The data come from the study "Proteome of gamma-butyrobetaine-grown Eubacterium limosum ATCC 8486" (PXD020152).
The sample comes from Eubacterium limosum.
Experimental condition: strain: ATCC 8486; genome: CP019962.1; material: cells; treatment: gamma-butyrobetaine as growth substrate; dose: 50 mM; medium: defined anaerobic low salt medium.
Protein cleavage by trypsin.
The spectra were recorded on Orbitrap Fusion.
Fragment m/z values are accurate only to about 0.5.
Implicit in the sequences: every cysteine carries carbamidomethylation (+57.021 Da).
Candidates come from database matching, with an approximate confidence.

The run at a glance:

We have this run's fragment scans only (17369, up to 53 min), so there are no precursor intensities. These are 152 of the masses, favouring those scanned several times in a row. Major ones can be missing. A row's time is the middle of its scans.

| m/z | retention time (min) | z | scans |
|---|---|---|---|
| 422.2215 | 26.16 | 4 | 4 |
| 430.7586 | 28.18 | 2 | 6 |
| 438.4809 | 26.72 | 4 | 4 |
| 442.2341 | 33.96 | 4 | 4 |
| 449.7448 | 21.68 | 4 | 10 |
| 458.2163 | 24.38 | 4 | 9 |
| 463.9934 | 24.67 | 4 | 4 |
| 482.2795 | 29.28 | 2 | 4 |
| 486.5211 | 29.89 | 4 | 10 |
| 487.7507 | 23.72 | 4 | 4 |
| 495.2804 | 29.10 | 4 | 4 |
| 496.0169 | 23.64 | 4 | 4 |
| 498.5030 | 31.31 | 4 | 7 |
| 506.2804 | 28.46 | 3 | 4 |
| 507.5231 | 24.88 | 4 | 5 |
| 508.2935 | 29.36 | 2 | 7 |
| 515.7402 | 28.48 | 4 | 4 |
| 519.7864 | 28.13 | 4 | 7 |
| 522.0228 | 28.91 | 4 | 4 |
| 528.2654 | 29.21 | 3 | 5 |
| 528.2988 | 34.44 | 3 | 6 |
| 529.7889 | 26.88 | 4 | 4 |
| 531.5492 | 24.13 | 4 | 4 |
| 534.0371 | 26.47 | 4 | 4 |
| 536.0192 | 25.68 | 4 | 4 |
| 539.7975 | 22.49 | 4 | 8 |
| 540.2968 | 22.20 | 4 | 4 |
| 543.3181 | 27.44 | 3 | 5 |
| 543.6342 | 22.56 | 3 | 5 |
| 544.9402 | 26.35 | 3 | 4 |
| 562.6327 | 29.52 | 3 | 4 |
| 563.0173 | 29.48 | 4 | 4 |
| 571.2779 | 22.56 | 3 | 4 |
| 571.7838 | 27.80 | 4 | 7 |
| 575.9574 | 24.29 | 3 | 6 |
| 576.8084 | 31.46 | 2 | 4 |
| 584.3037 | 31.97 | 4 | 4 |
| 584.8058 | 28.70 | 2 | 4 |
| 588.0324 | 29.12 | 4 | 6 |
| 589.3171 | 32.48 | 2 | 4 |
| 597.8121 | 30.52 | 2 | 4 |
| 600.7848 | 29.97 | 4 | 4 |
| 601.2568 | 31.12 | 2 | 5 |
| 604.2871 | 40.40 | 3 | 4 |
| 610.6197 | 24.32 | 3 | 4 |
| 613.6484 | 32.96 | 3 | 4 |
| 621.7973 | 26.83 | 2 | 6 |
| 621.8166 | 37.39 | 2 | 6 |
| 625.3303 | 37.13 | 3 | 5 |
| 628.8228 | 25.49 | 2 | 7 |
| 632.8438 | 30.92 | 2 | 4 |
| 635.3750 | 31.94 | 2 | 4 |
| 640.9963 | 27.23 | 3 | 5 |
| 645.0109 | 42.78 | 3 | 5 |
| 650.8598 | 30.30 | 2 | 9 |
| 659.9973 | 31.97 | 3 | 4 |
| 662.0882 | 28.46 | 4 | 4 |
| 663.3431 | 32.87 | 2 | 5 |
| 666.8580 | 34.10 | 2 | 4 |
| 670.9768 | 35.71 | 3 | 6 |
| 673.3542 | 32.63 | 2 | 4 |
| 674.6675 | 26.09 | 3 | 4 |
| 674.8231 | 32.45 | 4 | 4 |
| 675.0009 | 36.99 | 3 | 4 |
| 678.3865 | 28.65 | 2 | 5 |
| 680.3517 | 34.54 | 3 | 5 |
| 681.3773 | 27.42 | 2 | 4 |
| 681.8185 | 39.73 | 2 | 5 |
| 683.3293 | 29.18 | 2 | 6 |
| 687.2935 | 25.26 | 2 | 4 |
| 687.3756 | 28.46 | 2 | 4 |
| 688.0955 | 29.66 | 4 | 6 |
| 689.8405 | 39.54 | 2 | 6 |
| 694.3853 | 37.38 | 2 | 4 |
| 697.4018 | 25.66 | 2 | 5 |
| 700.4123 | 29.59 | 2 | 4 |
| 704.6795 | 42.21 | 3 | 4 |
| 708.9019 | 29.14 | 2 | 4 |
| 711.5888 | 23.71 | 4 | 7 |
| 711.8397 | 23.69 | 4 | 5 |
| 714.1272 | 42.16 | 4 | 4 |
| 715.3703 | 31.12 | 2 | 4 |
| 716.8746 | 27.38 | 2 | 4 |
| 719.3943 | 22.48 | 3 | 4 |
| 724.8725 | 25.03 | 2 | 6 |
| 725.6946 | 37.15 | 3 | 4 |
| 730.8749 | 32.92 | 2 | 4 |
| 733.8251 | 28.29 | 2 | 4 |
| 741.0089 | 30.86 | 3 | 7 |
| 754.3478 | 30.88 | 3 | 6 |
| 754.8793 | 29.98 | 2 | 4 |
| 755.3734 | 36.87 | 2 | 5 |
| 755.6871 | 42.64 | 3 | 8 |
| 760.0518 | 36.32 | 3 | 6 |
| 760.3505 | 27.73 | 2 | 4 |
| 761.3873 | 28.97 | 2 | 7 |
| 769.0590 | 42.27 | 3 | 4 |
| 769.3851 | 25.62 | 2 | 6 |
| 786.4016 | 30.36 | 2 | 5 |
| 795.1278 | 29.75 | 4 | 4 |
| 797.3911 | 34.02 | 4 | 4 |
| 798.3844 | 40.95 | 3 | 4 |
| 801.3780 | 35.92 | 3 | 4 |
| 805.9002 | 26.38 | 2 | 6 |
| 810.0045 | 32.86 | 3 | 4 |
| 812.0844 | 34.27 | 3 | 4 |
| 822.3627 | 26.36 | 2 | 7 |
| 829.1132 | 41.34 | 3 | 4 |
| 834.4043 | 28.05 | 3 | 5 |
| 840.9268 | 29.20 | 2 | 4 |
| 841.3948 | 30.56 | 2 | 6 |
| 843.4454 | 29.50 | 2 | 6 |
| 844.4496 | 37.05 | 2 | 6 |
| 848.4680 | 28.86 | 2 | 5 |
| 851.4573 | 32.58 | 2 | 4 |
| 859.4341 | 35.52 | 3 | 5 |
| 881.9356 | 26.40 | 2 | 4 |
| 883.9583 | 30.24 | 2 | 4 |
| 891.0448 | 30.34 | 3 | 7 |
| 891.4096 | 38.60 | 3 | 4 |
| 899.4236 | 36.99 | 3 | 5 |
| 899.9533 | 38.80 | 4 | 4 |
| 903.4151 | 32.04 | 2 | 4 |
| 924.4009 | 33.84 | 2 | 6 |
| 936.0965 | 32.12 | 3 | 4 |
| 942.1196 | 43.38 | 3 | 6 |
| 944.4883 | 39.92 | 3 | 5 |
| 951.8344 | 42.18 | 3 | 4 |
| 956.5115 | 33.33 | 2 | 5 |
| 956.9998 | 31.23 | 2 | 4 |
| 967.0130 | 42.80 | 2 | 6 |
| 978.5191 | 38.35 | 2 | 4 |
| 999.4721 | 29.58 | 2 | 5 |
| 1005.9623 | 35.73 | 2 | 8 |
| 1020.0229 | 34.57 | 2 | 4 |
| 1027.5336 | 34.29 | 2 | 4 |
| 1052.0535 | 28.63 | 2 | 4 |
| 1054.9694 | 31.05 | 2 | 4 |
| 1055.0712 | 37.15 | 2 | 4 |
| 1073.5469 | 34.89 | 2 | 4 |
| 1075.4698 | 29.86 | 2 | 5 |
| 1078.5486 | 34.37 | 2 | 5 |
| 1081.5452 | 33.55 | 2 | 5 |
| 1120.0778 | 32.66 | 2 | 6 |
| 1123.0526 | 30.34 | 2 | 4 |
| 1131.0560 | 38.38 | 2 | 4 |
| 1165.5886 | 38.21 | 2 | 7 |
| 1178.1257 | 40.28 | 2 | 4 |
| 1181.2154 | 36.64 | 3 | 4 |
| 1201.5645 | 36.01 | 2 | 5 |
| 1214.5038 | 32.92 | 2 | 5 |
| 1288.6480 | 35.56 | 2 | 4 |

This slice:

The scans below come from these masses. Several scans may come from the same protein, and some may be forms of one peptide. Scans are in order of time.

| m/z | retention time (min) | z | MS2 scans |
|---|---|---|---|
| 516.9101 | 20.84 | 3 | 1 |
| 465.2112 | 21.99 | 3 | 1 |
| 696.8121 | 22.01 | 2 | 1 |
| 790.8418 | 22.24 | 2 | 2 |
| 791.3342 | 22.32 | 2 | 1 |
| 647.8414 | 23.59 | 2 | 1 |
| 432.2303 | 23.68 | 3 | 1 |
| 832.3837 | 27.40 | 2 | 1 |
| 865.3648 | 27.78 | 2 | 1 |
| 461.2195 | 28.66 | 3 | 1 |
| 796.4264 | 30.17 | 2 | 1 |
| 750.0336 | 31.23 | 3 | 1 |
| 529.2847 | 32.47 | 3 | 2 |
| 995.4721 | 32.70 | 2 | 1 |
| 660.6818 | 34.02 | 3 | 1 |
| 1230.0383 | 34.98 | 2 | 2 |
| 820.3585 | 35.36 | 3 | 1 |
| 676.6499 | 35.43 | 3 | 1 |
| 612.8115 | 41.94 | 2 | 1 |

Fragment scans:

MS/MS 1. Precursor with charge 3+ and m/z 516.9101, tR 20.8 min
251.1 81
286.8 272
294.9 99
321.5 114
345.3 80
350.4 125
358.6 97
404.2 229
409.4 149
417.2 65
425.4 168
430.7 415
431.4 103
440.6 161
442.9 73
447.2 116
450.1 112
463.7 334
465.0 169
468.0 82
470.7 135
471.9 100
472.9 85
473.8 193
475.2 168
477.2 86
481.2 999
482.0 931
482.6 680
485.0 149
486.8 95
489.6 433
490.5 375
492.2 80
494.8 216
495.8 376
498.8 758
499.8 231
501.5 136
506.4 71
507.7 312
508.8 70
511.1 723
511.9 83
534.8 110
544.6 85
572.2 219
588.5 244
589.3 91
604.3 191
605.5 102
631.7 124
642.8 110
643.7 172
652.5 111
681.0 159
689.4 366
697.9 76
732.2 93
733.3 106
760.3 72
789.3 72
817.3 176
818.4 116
Ion assignments: b9++ = 481.2; precursor-H2O+++ = 511.1; y8++ = 489.6; b8++ = 430.7; y5+ = 689.4; b5++ = 286.8; y4+ = 588.5; b3+ = 404.2; b5+ = 572.2; y7+ = 817.3; y3+ = 425.4; y7++ = 409.4; y7+ 13C = 818.4; b6+ = 732.2; y4+ 13C = 589.3; y5++ = 345.3; y6+ = 760.3; b7+ = 789.3
Assignment: RSCPACGATYHIR
P(correct): 99%
From: Adenylate kinase (adk, A0AAC9QT25)

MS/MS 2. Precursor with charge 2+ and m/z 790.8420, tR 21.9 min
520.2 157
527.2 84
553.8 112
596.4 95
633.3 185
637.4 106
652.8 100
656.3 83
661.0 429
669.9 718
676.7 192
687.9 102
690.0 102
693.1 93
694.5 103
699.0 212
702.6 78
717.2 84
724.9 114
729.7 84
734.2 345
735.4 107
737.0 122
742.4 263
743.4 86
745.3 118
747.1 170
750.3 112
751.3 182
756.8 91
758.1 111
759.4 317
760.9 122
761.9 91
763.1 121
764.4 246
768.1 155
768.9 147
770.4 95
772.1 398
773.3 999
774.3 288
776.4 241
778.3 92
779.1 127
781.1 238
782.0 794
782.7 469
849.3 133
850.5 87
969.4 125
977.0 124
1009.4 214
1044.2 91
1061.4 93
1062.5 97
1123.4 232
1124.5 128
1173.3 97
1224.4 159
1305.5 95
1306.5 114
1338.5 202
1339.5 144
Ion assignments: precursor-H2O++ = 782.0; y11++ = 669.9; y11-H2O++ = 661.0; y6+ = 734.2; y9+ = 1123.4; y8+ = 1009.4; y11+ = 1338.5; y5+ = 633.3; y10+ = 1224.4; y4+ = 520.2; y11+ 13C = 1339.5; y7+ = 849.3; y9+ 13C = 1124.5; y6+ 13C = 735.4; b11+ = 1305.5; b9+ = 1061.4; y7+ 13C = 850.5; y6-NH3+ = 717.2
Assignment: IENTNCDTLEDEK
P(correct): 99%
From: Zinc-ribbon domain-containing protein (PTZ04_06055, A0ABT5ULK7)

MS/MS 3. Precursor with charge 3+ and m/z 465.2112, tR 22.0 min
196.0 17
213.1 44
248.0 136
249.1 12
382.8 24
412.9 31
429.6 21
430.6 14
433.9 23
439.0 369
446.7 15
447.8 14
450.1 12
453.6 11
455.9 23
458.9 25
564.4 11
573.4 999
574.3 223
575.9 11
Ion assignments: y10++ = 573.4; b2+ = 248.0; y3++ = 213.1; y10+++ = 382.8
Assignment: SCPACGATYHIR via the M+1 peak
P(correct): 50%
Alternatives: other (confidence 50%)
From: Adenylate kinase (adk, A0AAC9QT25), if the peptide is right

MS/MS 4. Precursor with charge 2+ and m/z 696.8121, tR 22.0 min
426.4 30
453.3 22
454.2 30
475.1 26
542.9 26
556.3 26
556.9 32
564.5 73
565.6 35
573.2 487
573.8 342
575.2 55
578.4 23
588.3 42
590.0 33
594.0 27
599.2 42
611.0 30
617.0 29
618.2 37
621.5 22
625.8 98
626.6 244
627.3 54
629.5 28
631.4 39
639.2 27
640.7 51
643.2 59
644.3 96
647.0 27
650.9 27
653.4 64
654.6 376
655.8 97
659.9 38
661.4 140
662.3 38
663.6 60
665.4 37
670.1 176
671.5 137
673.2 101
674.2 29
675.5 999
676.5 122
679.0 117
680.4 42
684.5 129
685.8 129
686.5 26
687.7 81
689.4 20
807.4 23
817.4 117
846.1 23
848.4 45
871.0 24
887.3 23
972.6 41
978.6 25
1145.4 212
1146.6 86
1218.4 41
Relative to scan 1, the neutral mass is about 156.10 Da lighter. Recurring here: scan 1's y4+, y5+ and y7+.
Ion assignments: y10++ = 573.2; y10+ = 1145.4; y7+ = 817.4; y11-H2O++ = 644.3; y10+ 13C = 1146.6; precursor-H2O++ = 687.7; y4+ = 588.3; b11+ = 1218.4; y5+ = 689.4
Assignment: SCPACGATYHIR
P(correct): 99%
From: Adenylate kinase (adk, A0AAC9QT25)

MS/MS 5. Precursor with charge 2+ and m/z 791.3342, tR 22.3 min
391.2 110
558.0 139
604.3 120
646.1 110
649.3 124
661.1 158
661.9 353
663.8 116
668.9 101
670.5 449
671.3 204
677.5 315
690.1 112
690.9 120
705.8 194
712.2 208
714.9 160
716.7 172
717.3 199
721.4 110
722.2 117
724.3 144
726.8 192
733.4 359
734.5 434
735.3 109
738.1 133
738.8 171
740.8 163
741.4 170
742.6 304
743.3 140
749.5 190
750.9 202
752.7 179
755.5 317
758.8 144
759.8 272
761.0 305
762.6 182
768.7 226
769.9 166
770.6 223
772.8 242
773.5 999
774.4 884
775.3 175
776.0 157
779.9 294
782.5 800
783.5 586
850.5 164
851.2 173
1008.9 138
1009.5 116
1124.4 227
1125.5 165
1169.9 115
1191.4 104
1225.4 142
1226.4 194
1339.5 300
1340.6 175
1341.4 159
Ion assignments: precursor-H2O++ = 782.5; y11++ = 670.5; y6+ = 734.5; b6+ = 733.4; y11+ = 1339.5; y9+ = 1124.4; y11+ 13C = 1340.6; y9+ 13C = 1125.5; y10+ = 1225.4; y8+ = 1009.5; y3+ = 391.2; y6+ 13C = 735.3; b10+ = 1191.4
Assignment: IENTN(deam)CDTLEDEK
P(correct): 85%
Alternatives: other (confidence 15%)
From: Zinc-ribbon domain-containing protein (PTZ04_06055, A0ABT5ULK7)

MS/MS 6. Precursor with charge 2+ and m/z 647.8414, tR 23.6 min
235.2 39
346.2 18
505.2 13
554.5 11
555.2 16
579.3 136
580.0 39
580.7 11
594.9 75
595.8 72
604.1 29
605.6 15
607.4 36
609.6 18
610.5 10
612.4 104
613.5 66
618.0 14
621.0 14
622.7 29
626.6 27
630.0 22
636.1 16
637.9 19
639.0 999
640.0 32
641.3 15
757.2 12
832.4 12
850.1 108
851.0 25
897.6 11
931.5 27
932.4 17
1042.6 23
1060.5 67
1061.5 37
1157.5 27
Ion assignments: precursor-H2O++ = 639.0; y11++ = 579.3; y10+ = 1060.5; b2+ = 235.2; y10+ 13C = 1061.5; y6+ = 604.1; y9+ = 931.5; y11+ = 1157.5; y10-H2O+ = 1042.6; y9+ 13C = 932.4; y5+ = 505.2
Assignment: HPEVEVVSVGSR
P(correct): 99%
From: N-acetyl-gamma-glutamyl-phosphate reductase (argC, A0AAC9W4J3)

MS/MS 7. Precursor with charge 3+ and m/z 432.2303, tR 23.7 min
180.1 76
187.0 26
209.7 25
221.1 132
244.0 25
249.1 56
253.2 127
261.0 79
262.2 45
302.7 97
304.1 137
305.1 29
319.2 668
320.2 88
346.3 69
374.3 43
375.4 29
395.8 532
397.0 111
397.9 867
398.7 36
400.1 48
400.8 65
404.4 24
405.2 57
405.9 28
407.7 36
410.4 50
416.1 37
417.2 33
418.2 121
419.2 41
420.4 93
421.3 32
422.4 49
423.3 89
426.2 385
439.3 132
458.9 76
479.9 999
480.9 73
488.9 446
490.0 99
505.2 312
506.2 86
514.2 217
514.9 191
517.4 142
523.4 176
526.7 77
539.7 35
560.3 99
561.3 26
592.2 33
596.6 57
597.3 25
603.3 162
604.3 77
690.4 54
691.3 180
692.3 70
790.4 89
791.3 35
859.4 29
Ion assignments: b9-H2O++ = 479.9; y3+ = 319.2; b7++ = 395.8; b9++ = 488.9; precursor-H2O+++ = 426.2; y5+ = 505.2; b6+ = 691.3; b10++ = 517.4; b8++ = 439.3; y5++ = 253.2; y4+ = 418.2; y6++ = 302.7; b7+ = 790.4; y5+ 13C = 506.2; b6+ 13C = 692.3; y4+ 13C = 419.2; b7+ 13C = 791.3; b5+ = 592.2; b8-H2O+ = 859.4
Assignment: HPEVEVVSVGSR
P(correct): 98%
From: N-acetyl-gamma-glutamyl-phosphate reductase (argC, A0AAC9W4J3)

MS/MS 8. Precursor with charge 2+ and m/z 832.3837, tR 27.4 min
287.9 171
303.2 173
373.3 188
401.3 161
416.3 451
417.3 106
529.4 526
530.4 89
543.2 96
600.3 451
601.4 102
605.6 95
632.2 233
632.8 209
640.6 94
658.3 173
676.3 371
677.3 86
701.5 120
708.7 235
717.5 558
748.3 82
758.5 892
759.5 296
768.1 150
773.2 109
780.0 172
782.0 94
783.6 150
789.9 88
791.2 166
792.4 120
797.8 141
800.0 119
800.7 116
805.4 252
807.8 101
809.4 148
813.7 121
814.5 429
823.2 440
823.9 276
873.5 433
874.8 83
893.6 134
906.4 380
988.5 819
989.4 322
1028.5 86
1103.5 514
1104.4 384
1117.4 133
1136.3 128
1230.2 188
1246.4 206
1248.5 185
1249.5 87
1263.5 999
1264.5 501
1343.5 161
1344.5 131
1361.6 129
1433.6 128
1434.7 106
Ion assignments: y11+ = 1263.5; y7+ = 758.5; y9+ = 988.5; y13++ = 717.5; y4+ = 529.4; y10+ = 1103.5; y11+ 13C = 1264.5; y5+ = 600.3; y3+ = 416.3; precursor-H2O++ = 823.2; y8+ = 873.5; y10+ 13C = 1104.4; b8+ = 906.4; b6+ = 676.3; y9+ 13C = 989.4; y7+ 13C = 759.5; a4+ = 373.3; b12+ = 1248.5; y2+ = 303.2; b6-H2O+ = 658.3; b7+ = 791.2; b4+ = 401.3; b11-H2O+ = 1117.4; b13+ = 1361.6; y13+ = 1433.6; y6+ = 701.5; b7-H2O+ = 773.2; y3+ 13C = 417.3; y13+ 13C = 1434.7; y5+ 13C = 601.4; b5-H2O+ = 543.2; y14++ = 782.0; y4+ 13C = 530.4; b12+ 13C = 1249.5; b6+ 13C = 677.3
Assignment: TEGICDN(deam)DGTALIQR
P(correct): 99%
From: Adenylate kinase (adk, A0AAC9QT25)

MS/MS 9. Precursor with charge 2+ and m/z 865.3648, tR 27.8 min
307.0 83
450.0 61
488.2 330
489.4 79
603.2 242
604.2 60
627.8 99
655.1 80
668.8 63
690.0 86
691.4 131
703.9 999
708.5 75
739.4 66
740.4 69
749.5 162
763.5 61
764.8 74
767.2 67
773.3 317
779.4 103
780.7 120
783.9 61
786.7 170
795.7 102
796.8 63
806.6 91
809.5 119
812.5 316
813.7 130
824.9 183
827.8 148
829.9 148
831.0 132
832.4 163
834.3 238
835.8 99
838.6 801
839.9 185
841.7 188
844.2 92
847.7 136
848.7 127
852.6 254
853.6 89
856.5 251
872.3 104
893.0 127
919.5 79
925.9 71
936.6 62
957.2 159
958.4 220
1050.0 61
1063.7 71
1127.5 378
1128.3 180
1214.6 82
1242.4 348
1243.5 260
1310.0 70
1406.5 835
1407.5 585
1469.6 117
Ion assignments: y12++ = 703.9; y12+ = 1406.5; y12+ 13C = 1407.5; b9+ = 1127.5; b10+ = 1242.4; y4+ = 488.2; y7+ = 773.3; b10+ 13C = 1243.5; precursor-H2O++ = 856.5; y5+ = 603.2; b9+ 13C = 1128.3; b7+ = 957.2; y8+ = 872.3; b2-NH3+ = 307.0; y4+ 13C = 489.4; y13++ = 783.9; y5+ 13C = 604.2
Assignment: YCPNCYVGIDPEDK
P(correct): 99%
From: Zinc-ribbon domain-containing protein (PTZ04_06055, A0ABT5ULK7)

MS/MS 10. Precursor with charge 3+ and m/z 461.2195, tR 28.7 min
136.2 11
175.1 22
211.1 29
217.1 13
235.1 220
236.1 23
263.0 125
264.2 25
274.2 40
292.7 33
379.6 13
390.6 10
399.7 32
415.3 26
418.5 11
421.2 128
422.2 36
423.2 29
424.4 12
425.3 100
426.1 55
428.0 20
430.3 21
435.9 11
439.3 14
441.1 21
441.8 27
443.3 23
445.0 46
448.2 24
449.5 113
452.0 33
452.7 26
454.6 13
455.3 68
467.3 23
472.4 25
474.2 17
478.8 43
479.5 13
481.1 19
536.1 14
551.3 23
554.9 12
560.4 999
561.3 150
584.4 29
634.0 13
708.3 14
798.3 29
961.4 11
Ion assignments: y8++ = 560.4; a2+ = 235.1; y3+ = 421.2; b2+ = 263.0; precursor-H2O+++ = 455.3; y7++ = 478.8; y2+ = 274.2; y3+ 13C = 422.2; y4++ = 292.7; b6++ = 399.7; y3++ = 211.1; y4+ = 584.4; b6+ = 798.3; y8-H2O++ = 551.3; y1+ = 175.1; b7+ = 961.4
Assignment: DFYKDEYFVR
P(correct): 99%
From: N-acetyl-gamma-glutamyl-phosphate reductase (argC, A0AAC9W4J3)

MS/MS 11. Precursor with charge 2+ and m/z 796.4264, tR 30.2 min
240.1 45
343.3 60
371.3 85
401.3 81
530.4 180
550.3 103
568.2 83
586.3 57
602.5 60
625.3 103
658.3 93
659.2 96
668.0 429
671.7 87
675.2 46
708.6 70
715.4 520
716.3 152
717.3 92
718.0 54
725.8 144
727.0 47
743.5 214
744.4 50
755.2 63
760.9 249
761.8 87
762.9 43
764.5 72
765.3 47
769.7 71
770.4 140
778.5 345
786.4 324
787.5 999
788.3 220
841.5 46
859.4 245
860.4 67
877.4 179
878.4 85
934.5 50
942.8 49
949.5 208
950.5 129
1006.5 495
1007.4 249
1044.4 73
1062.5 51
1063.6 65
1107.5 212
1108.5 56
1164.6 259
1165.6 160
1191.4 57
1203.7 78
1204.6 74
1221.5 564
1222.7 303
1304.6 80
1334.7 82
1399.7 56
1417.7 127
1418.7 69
Ion assignments: precursor-H2O++ = 787.5; y12+ = 1221.5; y6+ = 715.4; y9+ = 1006.5; y13++ = 668.0; y7+ = 786.4; y12+ 13C = 1222.7; y11+ = 1164.6; y15++ = 760.9; y9+ 13C = 1007.4; b10-H2O+ = 859.4; y10+ = 1107.5; y8+ = 949.5; y4+ = 530.4; b10+ = 877.4; y11+ 13C = 1165.6; y6+ 13C = 716.3; y8+ 13C = 950.5; b15+ = 1417.7; b8-H2O+ = 625.3; y5+ = 658.3; b10+ 13C = 878.4; b4+ = 371.3; b7-H2O+ = 568.2; y13+ = 1334.7; y3+ = 401.3; b14+ = 1304.6; y12-H2O+ = 1203.7; b12-H2O+ = 1044.4; b15+ 13C = 1418.7; a4+ = 343.3; y12-H2O++ = 602.5; b13+ = 1191.4; b7+ = 586.3; y10+ 13C = 1108.5; b15-H2O+ = 1399.7; b12+ = 1062.5; b11+ = 934.5; b3-H2O+ = 240.1
Assignment: ASVIGGTGYAGQELLR
P(correct): 99%
From: N-acetyl-gamma-glutamyl-phosphate reductase (argC, A0AAC9W4J3)

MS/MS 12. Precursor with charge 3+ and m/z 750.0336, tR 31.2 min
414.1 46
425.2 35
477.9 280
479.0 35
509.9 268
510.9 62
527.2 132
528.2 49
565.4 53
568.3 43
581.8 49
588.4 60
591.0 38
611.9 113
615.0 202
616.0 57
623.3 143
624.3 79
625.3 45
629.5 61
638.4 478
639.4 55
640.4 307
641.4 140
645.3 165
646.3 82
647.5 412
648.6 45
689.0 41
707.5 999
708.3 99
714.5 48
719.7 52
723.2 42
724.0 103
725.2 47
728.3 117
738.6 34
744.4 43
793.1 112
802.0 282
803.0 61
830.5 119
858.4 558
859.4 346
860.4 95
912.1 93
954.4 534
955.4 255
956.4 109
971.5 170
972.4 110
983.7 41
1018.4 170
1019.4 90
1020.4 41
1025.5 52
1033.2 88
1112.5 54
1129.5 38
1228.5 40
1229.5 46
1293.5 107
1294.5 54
Ion assignments: y8+ = 954.4; b11-H2O++ = 638.4; b11++ = 647.5; b14++ = 802.0; y8++ = 477.9; y8+ 13C = 955.4; y5+ = 645.3; b15++ = 830.5; b10++ = 611.9; b14-H2O++ = 793.1; b11+ = 1293.5; b16++ = 912.1; y5+ 13C = 646.3; y4+ = 588.4; y10+ = 1112.5; b11+ 13C = 1294.5; y9+ = 1025.5; y6+ = 744.4; y3+ = 425.2
Assignment: TRIDVYEEESAPLVGYYDK via the M+1 peak
P(correct): 90%
From: Adenylate kinase (adk, A0AAC9QT25)

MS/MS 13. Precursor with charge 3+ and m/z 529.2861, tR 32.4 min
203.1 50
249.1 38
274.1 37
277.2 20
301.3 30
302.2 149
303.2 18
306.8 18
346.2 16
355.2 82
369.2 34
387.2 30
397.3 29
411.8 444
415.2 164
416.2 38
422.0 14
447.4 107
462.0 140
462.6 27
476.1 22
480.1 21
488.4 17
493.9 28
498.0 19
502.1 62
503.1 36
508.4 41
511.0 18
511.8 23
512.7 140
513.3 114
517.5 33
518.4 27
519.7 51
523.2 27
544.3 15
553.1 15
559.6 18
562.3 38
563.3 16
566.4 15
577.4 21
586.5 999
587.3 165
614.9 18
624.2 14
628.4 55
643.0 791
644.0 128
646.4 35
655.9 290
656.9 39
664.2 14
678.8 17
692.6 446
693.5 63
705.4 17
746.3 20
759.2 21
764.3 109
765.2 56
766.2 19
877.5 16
Ion assignments: y11++ = 586.5; y12++ = 643.0; y13++ = 692.6; y8++ = 411.8; b4+ = 415.2; b3+ = 302.2; y10++ = 512.7; y13+++ = 462.0; b7+ = 764.3; y9++ = 447.4; y7++ = 355.2; b7+ 13C = 765.2; b2+ = 203.1; b4+ 13C = 416.2; b5+ = 562.3; a3+ = 274.1; b4-H2O+ = 397.3; b8+ = 877.5; b5+ 13C = 563.3
Assignment: SDVIFMALPHGIASK
P(correct): 99%
From: N-acetyl-gamma-glutamyl-phosphate reductase (argC, A0AAC9W4J3)

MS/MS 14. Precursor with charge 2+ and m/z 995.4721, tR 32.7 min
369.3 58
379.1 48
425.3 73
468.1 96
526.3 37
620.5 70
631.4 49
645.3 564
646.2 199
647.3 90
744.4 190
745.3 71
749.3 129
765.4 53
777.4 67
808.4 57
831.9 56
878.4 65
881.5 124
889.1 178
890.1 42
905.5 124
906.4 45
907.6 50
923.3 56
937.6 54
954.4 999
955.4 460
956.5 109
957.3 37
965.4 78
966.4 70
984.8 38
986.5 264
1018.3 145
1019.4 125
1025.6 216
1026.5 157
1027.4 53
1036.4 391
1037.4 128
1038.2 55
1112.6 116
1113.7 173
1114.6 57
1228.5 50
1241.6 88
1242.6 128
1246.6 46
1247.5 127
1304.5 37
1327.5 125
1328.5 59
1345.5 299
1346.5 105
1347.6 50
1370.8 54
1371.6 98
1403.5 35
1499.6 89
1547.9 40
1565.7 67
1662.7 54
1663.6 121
Ion assignments: y8+ = 954.4; y5+ = 645.3; y8+ 13C = 955.4; b9+ = 1036.4; precursor-H2O++ = 986.5; y9+ = 1025.6; y5+ 13C = 646.2; y6+ = 744.4; y9+ 13C = 1026.5; b6+ = 749.3; b9+ 13C = 1037.4; y15++ = 881.5; y10+ = 1112.6; y13+ = 1499.6; y11+ = 1241.6; b8+ = 965.4; y3+ = 425.3; y6+ 13C = 745.3; b5+ = 620.5; b14+ = 1565.7; b7+ = 878.4; y14++ = 831.9; y14+ = 1662.7; b11-H2O+ = 1228.5; b11+ = 1246.6
Assignment: IDVYEEESAPLVGYYDK
P(correct): 99%
From: Adenylate kinase (adk, A0AAC9QT25)

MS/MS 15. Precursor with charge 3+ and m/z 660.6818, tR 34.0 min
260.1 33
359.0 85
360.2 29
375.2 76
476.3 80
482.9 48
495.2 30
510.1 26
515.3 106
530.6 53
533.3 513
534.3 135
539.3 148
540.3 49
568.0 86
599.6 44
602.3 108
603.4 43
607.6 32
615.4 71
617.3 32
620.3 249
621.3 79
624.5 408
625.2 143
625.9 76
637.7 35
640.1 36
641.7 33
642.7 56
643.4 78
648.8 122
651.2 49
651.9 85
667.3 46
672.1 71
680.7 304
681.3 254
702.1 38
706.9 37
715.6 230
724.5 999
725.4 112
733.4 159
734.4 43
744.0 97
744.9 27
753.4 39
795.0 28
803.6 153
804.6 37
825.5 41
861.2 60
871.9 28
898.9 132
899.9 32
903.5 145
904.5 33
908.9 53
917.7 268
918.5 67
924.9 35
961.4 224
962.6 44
Ion assignments: b13++ = 724.5; y5+ = 533.3; b11++ = 624.5; b12++ = 680.7; b17++ = 917.7; y6+ = 620.3; b13-H2O++ = 715.6; y7+ = 733.4; b15++ = 803.6; b9++ = 539.3; y9+ = 903.5; y5+ 13C = 534.3; y6-H2O+ = 602.3; y5-H2O+ = 515.3; b14-H2O++ = 744.0; b10++ = 568.0; y4+ = 476.3; y6+ 13C = 621.3; y3+ = 375.2; y7+ 13C = 734.4; y9+ 13C = 904.5; y2+ = 260.1
Assignment: HTPEIEQELGLLSGTDLK
P(correct): 99%
From: N-acetyl-gamma-glutamyl-phosphate reductase (argC, A0AAC9W4J3)

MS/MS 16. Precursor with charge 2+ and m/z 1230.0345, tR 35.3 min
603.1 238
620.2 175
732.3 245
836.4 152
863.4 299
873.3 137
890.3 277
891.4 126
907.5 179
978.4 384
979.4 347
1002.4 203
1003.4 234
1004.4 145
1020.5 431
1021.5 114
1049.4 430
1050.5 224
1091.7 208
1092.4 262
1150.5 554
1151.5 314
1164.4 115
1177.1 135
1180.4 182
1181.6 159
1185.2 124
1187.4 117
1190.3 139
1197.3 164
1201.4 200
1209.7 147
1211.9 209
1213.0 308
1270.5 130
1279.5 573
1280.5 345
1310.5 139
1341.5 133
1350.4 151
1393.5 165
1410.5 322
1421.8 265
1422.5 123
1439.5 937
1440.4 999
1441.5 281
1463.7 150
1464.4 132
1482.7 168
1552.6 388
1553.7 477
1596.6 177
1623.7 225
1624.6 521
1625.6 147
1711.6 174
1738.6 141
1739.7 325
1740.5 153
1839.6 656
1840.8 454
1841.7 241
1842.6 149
Ion assignments: y12+ 13C = 1440.4; y12+ = 1439.5; y16+ = 1839.6; y11+ = 1279.5; y10+ = 1150.5; y16+ 13C = 1840.8; b9+ = 1020.5; y9+ = 1049.4; y13+ = 1552.6; y8+ = 978.4; y11+ 13C = 1280.5; b12+ = 1410.5; y10+ 13C = 1151.5; y7+ = 863.4; b8-NH3+ = 890.3; y6+ = 732.3; b9-NH3+ = 1003.4; y14+ = 1623.7; y9+ 13C = 1050.5; y19++ = 1091.7; b9-H2O+ = 1002.4; b10+ = 1180.4; b8+ = 907.5; b14+ = 1596.6; b5+ = 620.2; b12-NH3+ = 1393.5; b10+ 13C = 1181.6; b7+ = 836.4; b9-NH3+ 13C = 1004.4; y15+ = 1738.6; b13-NH3+ = 1464.4; b8-NH3+ 13C = 891.4; y12-NH3+ = 1422.5; b9+ 13C = 1021.5
Assignment: NYENVTDALCETADMDELVEK
P(correct): 99%
From: N-acetyl-gamma-glutamyl-phosphate reductase (argC, A0AAC9W4J3)

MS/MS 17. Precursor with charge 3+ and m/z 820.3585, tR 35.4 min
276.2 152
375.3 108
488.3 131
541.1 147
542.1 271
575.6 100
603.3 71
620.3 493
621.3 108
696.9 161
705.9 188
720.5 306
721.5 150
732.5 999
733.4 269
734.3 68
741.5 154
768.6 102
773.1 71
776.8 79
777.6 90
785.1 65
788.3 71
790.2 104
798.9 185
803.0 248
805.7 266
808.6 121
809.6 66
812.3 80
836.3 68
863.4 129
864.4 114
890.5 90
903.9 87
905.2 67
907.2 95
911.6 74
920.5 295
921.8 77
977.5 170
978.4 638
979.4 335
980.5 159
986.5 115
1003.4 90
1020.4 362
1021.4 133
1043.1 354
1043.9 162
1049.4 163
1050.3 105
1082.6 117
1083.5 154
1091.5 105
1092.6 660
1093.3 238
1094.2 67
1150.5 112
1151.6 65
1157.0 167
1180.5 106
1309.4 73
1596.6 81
Same neutral mass as scan 16, in a different charge state and at about the same time. The peaks in common include that scan's b10+, b14+, y6+, y7+, y8+, y9+, y10+ and y19++.
Ion assignments: y6+ = 732.5; b19++ = 1092.6; y8+ = 978.4; b5+ = 620.3; b9+ = 1020.4; b18++ = 1043.1; y8+ 13C = 979.4; y12++ = 720.5; y16++ = 920.5; y6+ 13C = 733.4; b12++ = 705.9; b14++ = 798.9; b17-H2O++ = 977.5; b20++ = 1157.0; y9+ = 1049.4; b12-H2O++ = 696.9; b13++ = 741.5; y2+ = 276.2; b9+ 13C = 1021.4; y4+ = 488.3; y7+ = 863.4; y19-H2O++ = 1082.6; b17++ = 986.5; y10+ = 1150.5; y3+ = 375.3; b5+ 13C = 621.3; b10+ = 1180.5; y19++ = 1091.5; y9+ 13C = 1050.3; y10++ = 575.6; b8+ = 907.2; b9-NH3+ = 1003.4; b14+ = 1596.6; y14++ = 812.3; y13++ = 776.8; b16++ = 921.8; b11+ = 1309.4; b5-NH3+ = 603.3; b7+ = 836.3; y10+ 13C = 1151.6
Assignment: NYENVTDALCETADMDELVEK
P(correct): 99%
From: N-acetyl-gamma-glutamyl-phosphate reductase (argC, A0AAC9W4J3)

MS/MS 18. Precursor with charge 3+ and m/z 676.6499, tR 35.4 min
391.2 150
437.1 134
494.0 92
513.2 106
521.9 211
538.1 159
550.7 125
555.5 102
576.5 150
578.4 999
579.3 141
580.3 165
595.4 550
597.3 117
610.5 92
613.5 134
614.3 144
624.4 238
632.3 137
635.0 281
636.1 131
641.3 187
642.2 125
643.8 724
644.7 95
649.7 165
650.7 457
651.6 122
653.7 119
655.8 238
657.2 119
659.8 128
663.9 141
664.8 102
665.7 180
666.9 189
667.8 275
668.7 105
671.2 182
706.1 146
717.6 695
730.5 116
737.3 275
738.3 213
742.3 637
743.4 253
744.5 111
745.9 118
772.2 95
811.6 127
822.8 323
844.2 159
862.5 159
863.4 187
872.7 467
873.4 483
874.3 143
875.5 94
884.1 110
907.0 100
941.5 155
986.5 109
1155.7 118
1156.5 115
Ion assignments: b12++ = 578.4; b13++ = 643.8; b14++ = 717.6; y6+ = 742.3; y5+ = 595.4; y7+ = 873.4; y14++ = 822.8; y6+ 13C = 743.4; b11++ = 521.9; y4+ = 538.1; b18++ or y17-H2O++ = 941.5; y3+ = 391.2; y7+ 13C = 874.3; y9++ = 550.7; b12+ = 1155.7; b15++ = 745.9; y8+ = 986.5; b7+ = 555.5
Assignment: GAAGQAVQNMNLMFGFDEK
P(correct): 99%
From: N-acetyl-gamma-glutamyl-phosphate reductase (argC, A0AAC9W4J3)

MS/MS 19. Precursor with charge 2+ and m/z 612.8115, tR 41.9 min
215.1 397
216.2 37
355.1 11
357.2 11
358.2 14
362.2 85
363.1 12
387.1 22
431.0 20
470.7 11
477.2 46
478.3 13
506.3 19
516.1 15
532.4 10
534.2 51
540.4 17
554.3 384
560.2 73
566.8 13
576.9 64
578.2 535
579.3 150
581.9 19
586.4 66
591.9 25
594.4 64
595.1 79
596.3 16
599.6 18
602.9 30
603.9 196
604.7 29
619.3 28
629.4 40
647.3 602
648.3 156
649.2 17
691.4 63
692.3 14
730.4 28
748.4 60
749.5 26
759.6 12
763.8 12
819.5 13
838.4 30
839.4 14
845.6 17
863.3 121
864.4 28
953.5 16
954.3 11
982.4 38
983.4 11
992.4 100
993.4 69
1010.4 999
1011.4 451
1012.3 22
Ion assignments: b9+ = 1010.4; b6+ = 647.3; y5+ = 578.2; b9+ 13C = 1011.4; y2+ = 215.1; precursor-H2O++ = 603.9; b6+ 13C = 648.3; y5+ 13C = 579.3; b8+ = 863.3; b9-H2O+ = 992.4; y3+ = 362.2; y5-H2O+ = 560.2; y6+ = 691.4; b7+ = 748.4; b5+ = 534.2; y4+ = 477.2; b6-H2O+ = 629.4; a9+ = 982.4; y7+ = 838.4; a6+ = 619.3; b8+ 13C = 864.4; b7-H2O+ = 730.4; b7+ 13C = 749.5; b4+ = 387.1; y7+ 13C = 839.4; y6+ 13C = 692.3; y4+ 13C = 478.3; y3+ 13C = 363.1
Assignment: TGIDFITDFPV
P(correct): 99%
From: N-acetyl-gamma-glutamyl-phosphate reductase (argC, A0AAC9W4J3)

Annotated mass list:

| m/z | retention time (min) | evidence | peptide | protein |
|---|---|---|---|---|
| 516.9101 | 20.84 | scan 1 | RSCPACGATYHIR | adk |
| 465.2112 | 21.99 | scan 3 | SCPACGATYHIR via the M+1 peak (uncertain) | adk, if the peptide is right |
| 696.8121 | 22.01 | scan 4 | SCPACGATYHIR | adk |
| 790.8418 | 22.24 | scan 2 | IENTNCDTLEDEK | Zinc-ribbon domain-containing protein (A0ABT5ULK7) |
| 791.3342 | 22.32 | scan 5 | IENTN(deam)CDTLEDEK | Zinc-ribbon domain-containing protein (A0ABT5ULK7) |
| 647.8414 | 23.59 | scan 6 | HPEVEVVSVGSR | argC |
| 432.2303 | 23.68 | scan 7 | HPEVEVVSVGSR | argC |
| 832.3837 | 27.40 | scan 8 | TEGICDN(deam)DGTALIQR | adk |
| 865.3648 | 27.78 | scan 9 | YCPNCYVGIDPEDK | Zinc-ribbon domain-containing protein (A0ABT5ULK7) |
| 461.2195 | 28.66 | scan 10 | DFYKDEYFVR | argC |
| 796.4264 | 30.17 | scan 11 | ASVIGGTGYAGQELLR | argC |
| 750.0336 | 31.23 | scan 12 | TRIDVYEEESAPLVGYYDK via the M+1 peak | adk |
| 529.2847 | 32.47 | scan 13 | SDVIFMALPHGIASK | argC |
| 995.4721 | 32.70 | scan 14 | IDVYEEESAPLVGYYDK | adk |
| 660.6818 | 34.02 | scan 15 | HTPEIEQELGLLSGTDLK | argC |
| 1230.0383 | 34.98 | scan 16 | NYENVTDALCETADMDELVEK | argC |
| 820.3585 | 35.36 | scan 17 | NYENVTDALCETADMDELVEK | argC |
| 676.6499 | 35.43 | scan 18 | GAAGQAVQNMNLMFGFDEK | argC |
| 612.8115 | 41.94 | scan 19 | TGIDFITDFPV | argC |

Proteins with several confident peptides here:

- Scans 1, 4, 8, 12 and 14: 5 peptides of Adenylate kinase (adk, A0AAC9QT25). These scans cover residues 128-140, 146-160 and 170-188 of its 216 residues. Scan 3 may belong here too.
- Scans 2, 5 and 9: 2 peptides of Zinc-ribbon domain-containing protein (PTZ04_06055, A0ABT5ULK7). These scans cover residues 4-17 and 53-65 of its 209 residues.
- Scans 6, 7, 10, 11, 13, 15, 16, 17, 18 and 19: 8 peptides of N-acetyl-gamma-glutamyl-phosphate reductase (argC, A0AAC9W4J3). These scans cover residues 4-19, 24-35, 48-83, 211-228, 265-274 and 317-346 of its 346 residues.